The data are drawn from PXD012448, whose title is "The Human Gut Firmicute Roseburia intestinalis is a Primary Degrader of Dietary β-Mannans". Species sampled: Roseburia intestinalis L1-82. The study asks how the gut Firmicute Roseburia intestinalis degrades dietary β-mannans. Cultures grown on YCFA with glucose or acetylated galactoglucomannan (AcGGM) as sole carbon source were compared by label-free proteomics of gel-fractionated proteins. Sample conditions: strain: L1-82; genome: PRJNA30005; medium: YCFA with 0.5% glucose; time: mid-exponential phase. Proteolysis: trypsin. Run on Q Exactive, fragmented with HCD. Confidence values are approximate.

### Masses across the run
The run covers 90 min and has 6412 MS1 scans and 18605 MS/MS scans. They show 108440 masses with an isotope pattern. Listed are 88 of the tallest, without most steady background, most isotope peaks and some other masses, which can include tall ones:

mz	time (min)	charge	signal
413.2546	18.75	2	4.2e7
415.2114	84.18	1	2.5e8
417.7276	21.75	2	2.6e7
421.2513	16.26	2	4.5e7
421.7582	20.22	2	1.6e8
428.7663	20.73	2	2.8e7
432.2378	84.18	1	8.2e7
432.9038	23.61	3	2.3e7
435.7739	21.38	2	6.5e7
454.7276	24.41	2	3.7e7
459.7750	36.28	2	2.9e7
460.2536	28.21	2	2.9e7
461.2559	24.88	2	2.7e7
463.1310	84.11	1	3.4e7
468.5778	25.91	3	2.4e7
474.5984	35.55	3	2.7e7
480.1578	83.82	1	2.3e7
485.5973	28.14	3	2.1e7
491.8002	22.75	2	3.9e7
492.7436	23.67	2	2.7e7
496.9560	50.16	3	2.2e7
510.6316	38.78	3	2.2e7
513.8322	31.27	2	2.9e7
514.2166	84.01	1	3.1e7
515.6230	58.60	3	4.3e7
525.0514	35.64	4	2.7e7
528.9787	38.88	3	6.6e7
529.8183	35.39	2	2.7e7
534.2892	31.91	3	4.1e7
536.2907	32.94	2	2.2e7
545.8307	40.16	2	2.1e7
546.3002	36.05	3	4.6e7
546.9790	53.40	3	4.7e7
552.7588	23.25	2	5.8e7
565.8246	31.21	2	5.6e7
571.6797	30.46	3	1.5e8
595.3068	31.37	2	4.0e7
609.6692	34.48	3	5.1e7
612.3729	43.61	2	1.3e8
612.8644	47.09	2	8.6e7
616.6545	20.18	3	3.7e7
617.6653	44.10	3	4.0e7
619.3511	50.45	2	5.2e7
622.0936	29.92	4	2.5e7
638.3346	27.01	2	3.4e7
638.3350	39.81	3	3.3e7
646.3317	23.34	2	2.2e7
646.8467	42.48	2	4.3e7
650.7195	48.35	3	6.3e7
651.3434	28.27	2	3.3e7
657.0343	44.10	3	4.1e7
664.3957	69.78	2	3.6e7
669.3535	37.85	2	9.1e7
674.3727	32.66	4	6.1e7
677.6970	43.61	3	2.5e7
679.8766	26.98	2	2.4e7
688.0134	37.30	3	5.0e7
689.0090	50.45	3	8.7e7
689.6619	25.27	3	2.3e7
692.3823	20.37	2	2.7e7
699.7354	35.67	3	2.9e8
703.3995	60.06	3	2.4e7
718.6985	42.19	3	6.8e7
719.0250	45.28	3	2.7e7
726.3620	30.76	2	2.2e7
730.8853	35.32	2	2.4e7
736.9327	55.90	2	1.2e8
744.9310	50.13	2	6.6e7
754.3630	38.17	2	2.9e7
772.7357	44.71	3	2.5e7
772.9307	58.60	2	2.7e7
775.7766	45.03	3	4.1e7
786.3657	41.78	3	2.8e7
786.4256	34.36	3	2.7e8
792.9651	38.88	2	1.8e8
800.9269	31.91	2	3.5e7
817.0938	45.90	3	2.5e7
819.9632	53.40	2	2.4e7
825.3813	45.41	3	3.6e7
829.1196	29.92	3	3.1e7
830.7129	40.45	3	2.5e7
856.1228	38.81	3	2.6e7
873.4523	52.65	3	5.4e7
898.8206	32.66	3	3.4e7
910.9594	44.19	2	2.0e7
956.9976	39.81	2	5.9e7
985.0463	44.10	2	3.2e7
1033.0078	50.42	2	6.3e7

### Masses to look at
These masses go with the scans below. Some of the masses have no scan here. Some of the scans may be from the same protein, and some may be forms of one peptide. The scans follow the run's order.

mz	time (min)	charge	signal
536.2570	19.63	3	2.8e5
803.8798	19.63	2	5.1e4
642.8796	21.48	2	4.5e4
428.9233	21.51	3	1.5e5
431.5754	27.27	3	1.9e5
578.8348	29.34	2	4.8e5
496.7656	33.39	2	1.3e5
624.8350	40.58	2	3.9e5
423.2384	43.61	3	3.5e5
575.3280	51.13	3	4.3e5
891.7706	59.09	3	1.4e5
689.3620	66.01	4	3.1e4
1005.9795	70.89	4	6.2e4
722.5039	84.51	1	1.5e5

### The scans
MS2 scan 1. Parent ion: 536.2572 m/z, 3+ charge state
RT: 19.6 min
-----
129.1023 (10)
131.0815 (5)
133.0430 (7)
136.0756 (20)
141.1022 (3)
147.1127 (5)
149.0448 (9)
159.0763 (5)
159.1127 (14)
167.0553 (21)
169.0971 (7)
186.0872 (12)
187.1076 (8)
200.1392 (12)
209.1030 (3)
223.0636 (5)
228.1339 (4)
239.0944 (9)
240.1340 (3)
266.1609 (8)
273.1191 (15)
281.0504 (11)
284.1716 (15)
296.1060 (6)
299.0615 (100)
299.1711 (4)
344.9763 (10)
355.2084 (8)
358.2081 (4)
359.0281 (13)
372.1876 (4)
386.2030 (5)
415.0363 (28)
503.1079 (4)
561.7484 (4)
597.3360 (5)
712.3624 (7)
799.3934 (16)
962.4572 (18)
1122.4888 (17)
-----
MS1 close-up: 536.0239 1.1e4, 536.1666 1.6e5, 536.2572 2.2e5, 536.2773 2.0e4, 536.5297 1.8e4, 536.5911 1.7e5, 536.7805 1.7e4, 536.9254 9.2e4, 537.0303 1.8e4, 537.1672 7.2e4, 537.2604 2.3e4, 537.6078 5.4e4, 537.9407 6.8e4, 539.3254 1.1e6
Assignments: 129.1023: y1-H2O, 133.0430: immonium C(cam), 136.0756: immonium Y, 147.1127: y1, 159.1127: a2, 169.0971: b2-H2O, 187.1076: b2, 240.1340: b3-H2O, 266.1609: y2-H2O, 273.1191: int SAN, 284.1716: y2, 299.1711: y5++, 355.2084: y3, 372.1876: b4, 386.2030: int SANI, 561.7484: y9++, 597.3360: y5, 712.3624: y6, 799.3934: y7, 962.4572: y8, 1122.4888: y9
ID: VSANIC[Carbamidomethyl]YSDELAHK, probability 99%
Protein: Glycogen synthase (glgA_2, A0AAQ2UBS0)

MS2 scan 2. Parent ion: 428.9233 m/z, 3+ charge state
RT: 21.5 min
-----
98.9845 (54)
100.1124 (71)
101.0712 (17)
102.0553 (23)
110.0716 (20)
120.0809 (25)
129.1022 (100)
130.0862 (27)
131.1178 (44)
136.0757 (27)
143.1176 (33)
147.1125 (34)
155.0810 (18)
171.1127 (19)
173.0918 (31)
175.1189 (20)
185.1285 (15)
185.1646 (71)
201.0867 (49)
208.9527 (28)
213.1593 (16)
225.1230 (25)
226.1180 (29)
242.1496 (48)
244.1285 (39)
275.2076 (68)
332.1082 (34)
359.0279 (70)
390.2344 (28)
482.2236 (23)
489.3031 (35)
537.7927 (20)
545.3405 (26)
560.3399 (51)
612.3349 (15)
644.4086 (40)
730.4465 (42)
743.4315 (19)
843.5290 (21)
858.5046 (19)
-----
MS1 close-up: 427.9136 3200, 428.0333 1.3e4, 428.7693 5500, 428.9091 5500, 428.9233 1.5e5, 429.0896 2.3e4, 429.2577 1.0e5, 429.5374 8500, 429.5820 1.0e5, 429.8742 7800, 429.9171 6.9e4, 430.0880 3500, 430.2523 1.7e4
Assignments: 101.0712: immonium Q, 102.0553: immonium E, 129.1022: y1-H2O, 130.0862: y1-NH3, 147.1125: y1, 225.1230: b2-NH3, 242.1496: b2, 275.2076: y2, 390.2344: y3, 489.3031: y4, 560.3399: y5, 612.3349: b6, 730.4465: y7, 843.5290: y8
ID: LQAELGLAVDKK, probability 99%
Protein: Glycogen synthase (glgA_2, A0AAQ2UBS0)

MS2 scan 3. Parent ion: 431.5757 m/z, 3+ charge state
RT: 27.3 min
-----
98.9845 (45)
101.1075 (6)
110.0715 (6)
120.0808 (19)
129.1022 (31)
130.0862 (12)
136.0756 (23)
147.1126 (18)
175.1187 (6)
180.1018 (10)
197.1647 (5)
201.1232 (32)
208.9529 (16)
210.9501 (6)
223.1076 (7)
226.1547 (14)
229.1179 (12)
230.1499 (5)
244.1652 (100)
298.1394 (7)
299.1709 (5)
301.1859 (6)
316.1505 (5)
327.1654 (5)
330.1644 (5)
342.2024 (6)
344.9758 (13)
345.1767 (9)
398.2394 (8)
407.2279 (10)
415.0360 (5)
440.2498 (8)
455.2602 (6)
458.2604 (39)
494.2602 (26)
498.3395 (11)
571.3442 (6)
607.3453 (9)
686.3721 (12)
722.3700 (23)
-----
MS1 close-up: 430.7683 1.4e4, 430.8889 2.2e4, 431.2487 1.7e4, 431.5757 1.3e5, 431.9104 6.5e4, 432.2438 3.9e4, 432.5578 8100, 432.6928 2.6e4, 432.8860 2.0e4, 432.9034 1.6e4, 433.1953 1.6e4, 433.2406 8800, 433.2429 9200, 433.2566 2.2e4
Assignments: 101.1075: a1, 129.1022: y1-H2O, 130.0862: y1-NH3, 136.0756: immonium Y, 147.1126: y1, 201.1232: int IS, 226.1547: y2-H2O, 229.1179: int DL, 230.1499: b2, 244.1652: y2, 298.1394: int DIS-H2O, 316.1505: int DIS, 327.1654: b3-H2O, 330.1644: int TDL, 342.2024: int DLI, 345.1767: b3, 407.2279: y3, 440.2498: b4-H2O, 458.2604: b4, 494.2602: y4, 571.3442: b5, 607.3453: y5, 686.3721: b6, 722.3700: y6
ID: KTDLIDISYPK, probability 99%
Protein: Deacetylase PdaC domain-containing protein (RIL182_03780, C7GBN5)

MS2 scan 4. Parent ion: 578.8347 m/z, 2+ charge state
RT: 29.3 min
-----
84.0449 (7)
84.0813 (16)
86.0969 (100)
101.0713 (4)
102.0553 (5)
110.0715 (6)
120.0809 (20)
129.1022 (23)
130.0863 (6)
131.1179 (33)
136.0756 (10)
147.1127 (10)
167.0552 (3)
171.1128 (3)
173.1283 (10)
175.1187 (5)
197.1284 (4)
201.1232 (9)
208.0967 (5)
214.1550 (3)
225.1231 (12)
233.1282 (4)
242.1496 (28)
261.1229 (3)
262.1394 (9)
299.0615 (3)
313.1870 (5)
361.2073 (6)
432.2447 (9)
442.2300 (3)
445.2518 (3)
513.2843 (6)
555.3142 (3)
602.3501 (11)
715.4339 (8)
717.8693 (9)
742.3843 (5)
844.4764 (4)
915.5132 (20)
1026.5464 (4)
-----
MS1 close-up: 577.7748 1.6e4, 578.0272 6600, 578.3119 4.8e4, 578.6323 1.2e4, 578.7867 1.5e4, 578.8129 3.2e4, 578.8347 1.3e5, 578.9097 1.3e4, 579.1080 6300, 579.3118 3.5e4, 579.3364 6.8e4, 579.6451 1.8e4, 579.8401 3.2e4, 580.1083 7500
Against scan 2, this peptide measures about 128.09 Da lighter. Shared peaks include that scan's b2 and y1. Shifted by that mass: scan 2's y3 to 262.1394 (y2 here), y4 to 361.2073 (y3 here), y5 to 432.2447 (y4 here), y7 to 602.3501 (y6 here), y8 to 715.4339 (y7 here).
Assignments: 84.0449: immonium E-H2O, 84.0813: immonium K-NH3, 86.0969: immonium L/I, 101.0713: immonium Q, 102.0553: immonium E, 129.1022: y1-H2O, 130.0863: y1-NH3, 147.1127: y1, 171.1128: int LG, 214.1550: a2, 225.1231: b2-NH3, 242.1496: b2, 262.1394: y2, 313.1870: b3, 361.2073: y3, 432.2447: y4, 442.2300: b4, 513.2843: y10-H2O++, 555.3142: b5, 602.3501: y6, 715.4339: y7, 844.4764: y8, 915.5132: y9, 1026.5464: y10-NH3
ID: LQAELGLAVDK, probability 99%
Protein: Glycogen synthase (glgA_2, A0AAQ2UBS0)

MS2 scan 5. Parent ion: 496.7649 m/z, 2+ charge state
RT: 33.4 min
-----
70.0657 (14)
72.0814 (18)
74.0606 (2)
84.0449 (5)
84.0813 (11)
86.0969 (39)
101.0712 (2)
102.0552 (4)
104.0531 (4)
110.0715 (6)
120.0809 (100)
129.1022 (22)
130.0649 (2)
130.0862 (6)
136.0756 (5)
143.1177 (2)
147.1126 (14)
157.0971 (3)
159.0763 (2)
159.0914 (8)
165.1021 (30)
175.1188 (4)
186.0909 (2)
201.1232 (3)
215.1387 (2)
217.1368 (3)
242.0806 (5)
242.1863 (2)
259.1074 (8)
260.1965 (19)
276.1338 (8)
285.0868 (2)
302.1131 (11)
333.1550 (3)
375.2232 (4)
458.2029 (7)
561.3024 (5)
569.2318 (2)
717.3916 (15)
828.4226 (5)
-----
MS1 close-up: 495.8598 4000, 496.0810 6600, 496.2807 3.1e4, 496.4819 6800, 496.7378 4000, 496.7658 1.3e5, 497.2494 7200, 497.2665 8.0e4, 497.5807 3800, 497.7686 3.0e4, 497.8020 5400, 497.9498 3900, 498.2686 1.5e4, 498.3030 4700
Assignments: 72.0814: immonium V, 84.0449: immonium Q-NH3, 84.0813: immonium K-NH3, 86.0969: immonium L/I, 101.0712: immonium Q, 120.0809: immonium F, 129.1022: y1-H2O, 130.0862: y1-NH3, 147.1126: y1, 157.0971: int GV, 159.0914: immonium W, 242.1863: y2-H2O, 259.1074: b2-NH3, 260.1965: y2, 276.1338: b2, 302.1131: int WD, 333.1550: b3, 375.2232: y3, 458.2029: int GVWD, 561.3024: y4, 717.3916: y6, 828.4226: y7-NH3
ID: FQGVWDIK, probability 99%
Protein: Glycogen synthase (glgA_2, A0AAQ2UBS0)

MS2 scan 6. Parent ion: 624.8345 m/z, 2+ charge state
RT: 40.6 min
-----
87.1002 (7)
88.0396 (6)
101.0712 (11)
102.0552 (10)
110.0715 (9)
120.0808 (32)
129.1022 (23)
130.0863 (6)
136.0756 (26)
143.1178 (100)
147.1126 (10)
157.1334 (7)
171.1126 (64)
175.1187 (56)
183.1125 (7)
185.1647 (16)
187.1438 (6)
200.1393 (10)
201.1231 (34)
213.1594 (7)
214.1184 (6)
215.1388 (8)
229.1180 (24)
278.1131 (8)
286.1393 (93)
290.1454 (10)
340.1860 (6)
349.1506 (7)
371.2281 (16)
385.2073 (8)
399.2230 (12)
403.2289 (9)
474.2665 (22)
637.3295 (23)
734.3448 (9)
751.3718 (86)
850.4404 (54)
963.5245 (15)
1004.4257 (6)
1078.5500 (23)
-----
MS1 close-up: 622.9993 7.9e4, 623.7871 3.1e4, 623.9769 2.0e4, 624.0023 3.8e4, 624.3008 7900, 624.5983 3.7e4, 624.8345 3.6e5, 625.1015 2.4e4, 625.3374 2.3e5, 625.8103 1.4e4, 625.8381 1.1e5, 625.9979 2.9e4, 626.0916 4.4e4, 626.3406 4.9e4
Assignments: 88.0396: immonium D, 136.0756: immonium Y, 143.1178: a2, 171.1126: b2, 175.1187: y1, 185.1647: int LV-CO, 201.1231: int LD-CO, 213.1594: int LV, 214.1184: int VN, 229.1180: int LD, 278.1131: int NY, 286.1393: b3, 290.1454: y2, 349.1506: int NYA, 371.2281: a4, 399.2230: b4, 403.2289: y3, 474.2665: y4, 637.3295: y5, 734.3448: y6-NH3, 751.3718: y6, 850.4404: y7, 963.5245: y8, 1078.5500: y9
ID: GLDLVNYAIDR, probability 99%
Protein: Glycogen synthase (glgA_2, A0AAQ2UBS0)

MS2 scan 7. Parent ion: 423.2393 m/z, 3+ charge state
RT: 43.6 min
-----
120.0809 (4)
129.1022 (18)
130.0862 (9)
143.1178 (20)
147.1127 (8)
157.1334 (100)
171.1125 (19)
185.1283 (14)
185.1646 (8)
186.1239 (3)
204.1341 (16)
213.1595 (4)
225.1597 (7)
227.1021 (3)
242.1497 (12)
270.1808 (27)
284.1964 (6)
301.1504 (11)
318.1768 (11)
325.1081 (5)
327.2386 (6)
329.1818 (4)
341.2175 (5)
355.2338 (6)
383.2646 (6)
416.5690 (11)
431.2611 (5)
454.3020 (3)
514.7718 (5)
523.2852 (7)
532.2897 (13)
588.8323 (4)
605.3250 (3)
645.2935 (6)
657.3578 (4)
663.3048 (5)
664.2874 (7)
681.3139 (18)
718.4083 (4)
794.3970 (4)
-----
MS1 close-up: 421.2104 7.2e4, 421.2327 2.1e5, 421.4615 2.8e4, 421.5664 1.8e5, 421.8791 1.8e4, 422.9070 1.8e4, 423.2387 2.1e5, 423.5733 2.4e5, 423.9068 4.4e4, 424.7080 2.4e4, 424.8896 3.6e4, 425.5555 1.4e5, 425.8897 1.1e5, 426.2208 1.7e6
Assignments: none
ID: not identified

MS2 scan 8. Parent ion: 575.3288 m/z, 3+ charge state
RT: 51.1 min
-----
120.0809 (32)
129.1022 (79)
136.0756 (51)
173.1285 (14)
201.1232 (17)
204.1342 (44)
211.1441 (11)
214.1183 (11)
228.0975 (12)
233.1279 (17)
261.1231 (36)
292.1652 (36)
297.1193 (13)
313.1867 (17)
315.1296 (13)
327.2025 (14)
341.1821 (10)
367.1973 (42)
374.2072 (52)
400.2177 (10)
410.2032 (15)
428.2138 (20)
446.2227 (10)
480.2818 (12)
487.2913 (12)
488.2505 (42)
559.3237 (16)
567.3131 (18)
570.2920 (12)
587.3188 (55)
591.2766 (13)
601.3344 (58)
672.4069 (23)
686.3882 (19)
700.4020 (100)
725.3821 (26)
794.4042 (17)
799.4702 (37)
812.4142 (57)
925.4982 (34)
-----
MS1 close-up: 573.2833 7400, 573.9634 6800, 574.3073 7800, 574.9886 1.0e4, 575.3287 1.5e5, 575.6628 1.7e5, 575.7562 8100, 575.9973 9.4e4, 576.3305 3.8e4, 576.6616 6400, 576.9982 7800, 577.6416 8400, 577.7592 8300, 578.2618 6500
Assignments: none
ID: unassigned

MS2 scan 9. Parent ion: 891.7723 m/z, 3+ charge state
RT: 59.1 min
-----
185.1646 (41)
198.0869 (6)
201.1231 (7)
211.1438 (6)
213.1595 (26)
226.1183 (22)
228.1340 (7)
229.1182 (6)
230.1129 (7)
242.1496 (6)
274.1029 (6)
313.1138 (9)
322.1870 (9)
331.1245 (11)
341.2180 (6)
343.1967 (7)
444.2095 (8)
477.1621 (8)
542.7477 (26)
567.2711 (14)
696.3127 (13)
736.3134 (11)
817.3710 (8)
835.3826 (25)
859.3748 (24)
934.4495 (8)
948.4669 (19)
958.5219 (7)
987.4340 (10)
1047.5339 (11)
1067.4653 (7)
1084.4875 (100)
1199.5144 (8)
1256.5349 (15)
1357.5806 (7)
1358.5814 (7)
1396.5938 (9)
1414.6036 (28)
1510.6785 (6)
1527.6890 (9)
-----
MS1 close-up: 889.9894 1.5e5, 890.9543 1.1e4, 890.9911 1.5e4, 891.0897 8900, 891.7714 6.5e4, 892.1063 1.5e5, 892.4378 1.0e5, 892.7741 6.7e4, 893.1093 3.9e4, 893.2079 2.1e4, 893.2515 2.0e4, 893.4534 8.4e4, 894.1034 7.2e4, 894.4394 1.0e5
Assignments: 185.1646: a2, 213.1595: b2, 226.1183: int PQ, 230.1129: int TQ, 242.1496: int QL, 274.1029: int TGD, 322.1870: y2, 331.1245: int GTGD, 341.2180: int QLV, 343.1967: int TQL, 542.7477: y8++, 567.2711: y4, 696.3127: y5, 817.3710: b7-H2O, 835.3826: b7, 859.3748: y6, 948.4669: b8, 987.4340: y7, 1047.5339: b9, 1067.4653: y8-NH3, 1084.4875: y8, 1199.5144: y9, 1256.5349: y10, 1357.5806: y11, 1358.5814: y11 M+1, 1396.5938: y12-H2O, 1414.6036: y12, 1527.6890: y13
ID: IVDDYTQLVVIGTGDPQYENMFR, probability 99%
Protein: Glycogen synthase (glgA_2, A0AAQ2UBS0)

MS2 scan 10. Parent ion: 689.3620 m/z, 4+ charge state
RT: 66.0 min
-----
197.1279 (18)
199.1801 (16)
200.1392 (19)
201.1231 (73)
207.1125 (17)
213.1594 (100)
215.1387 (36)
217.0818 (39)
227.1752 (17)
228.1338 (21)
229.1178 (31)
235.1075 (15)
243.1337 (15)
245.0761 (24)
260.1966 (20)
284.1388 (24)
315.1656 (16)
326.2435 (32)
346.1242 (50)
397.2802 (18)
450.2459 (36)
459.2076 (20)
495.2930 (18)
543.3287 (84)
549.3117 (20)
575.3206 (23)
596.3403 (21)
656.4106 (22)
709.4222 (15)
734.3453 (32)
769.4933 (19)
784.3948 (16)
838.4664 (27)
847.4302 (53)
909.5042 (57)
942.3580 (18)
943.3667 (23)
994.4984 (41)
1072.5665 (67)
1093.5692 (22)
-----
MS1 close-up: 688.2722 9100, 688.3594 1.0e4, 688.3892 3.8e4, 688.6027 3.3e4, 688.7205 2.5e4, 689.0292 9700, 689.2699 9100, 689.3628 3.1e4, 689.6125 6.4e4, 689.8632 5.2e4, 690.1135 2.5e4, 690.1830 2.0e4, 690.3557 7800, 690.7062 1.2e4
Assignments: 201.1231: a2, 229.1178: b2, 346.1242: int TDE, 459.2076: int ITDE, 495.2930: y4, 596.3403: y5, 709.4222: y6, 734.3453: b7-H2O, 838.4664: y7, 847.4302: b8-H2O, 909.5042: y8, 994.4984: b9-H2O, 1072.5665: y9, 1093.5692: b10-H2O
ID: EVVTAHDIFVITDEIYAELTYGKK, probability 90%
Protein: Aminotransferase (patA_4, C7G752)

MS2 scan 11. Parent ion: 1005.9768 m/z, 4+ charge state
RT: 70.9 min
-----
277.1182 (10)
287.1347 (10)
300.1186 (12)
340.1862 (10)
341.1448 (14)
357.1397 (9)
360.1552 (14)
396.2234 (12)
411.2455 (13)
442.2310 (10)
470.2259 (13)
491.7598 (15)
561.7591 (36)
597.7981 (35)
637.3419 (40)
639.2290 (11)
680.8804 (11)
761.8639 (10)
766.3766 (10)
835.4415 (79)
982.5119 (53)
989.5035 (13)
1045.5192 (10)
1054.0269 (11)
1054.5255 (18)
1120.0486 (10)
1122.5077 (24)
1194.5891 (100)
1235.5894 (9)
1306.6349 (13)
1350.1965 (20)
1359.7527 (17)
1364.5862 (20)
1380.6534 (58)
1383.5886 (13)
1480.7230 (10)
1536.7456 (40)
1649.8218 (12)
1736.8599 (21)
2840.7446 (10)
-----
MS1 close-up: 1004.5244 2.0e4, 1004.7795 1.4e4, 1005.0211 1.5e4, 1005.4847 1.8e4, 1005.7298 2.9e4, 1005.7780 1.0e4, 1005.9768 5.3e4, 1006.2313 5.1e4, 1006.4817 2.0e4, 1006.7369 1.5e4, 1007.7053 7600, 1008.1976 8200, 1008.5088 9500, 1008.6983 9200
Assignments: 300.1186: int PDS, 357.1397: int PDSG, 360.1552: int PDF, 411.2455: y3, 470.2259: int PDSGI, 491.7598: y8++, 597.7981: y10++, 637.3419: y5, 835.4415: y7, 982.5119: y8, 989.5035: y19++, 1045.5192: y20-NH3++, 1054.0269: y20++, 1054.5255: y20++ M+1, 1194.5891: y10, 1364.5862: b12-H2O, 1380.6534: y12, 1536.7456: y14, 1649.8218: y15, 1736.8599: y16
ID: EMPDSGIKDFFDIAN[Deamidated]TMEGALSLGVGEPDFPTPEHVR picked at isotope +1, probability 50%; else EMPDSGIKDFFDIANTMEGALSLGVGEPDFPTPEHVR picked at isotope +2, probability 40%
The extra dalton could be deamidation or an isotope peak.
Protein: Aminotransferase (patA_4, C7G752)

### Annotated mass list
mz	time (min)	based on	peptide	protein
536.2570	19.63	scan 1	VSANIC[Carbamidomethyl]YSDELAHK	Glycogen synthase (A0AAQ2UBS0)
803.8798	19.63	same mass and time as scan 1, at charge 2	VSANIC[Carbamidomethyl]YSDELAHK	Glycogen synthase (A0AAQ2UBS0)
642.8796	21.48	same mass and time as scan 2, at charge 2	LQAELGLAVDKK	Glycogen synthase (A0AAQ2UBS0)
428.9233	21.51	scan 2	LQAELGLAVDKK	Glycogen synthase (A0AAQ2UBS0)
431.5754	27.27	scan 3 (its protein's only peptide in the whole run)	KTDLIDISYPK	Deacetylase PdaC domain-containing protein (C7GBN5) (rests on one peptide)
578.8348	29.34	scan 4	LQAELGLAVDK	Glycogen synthase (A0AAQ2UBS0)
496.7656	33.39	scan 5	FQGVWDIK	Glycogen synthase (A0AAQ2UBS0)
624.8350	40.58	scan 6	GLDLVNYAIDR	Glycogen synthase (A0AAQ2UBS0)
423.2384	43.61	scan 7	unlabelled	-
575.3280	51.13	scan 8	unlabelled	-
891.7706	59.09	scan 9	IVDDYTQLVVIGTGDPQYENMFR	Glycogen synthase (A0AAQ2UBS0)
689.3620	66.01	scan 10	EVVTAHDIFVITDEIYAELTYGKK	Aminotransferase (C7G752)
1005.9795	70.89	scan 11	EMPDSGIKDFFDIAN[Deamidated]TMEGALSLGVGEPDFPTPEHVR picked at isotope +1 (uncertain)	Aminotransferase (C7G752)
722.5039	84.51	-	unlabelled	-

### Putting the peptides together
- Scans 1, 2, 4, 5, 6 and 9: 6 peptides of Glycogen synthase (glgA_2, A0AAQ2UBS0). These scans cover residues 171-178, 286-297, 312-345 and 355-368 of its 483 residues.
- Scans 10 and 11: 2 peptides of Aminotransferase (patA_4, C7G752). These scans cover residues 14-50 and 191-214 of its 392 residues.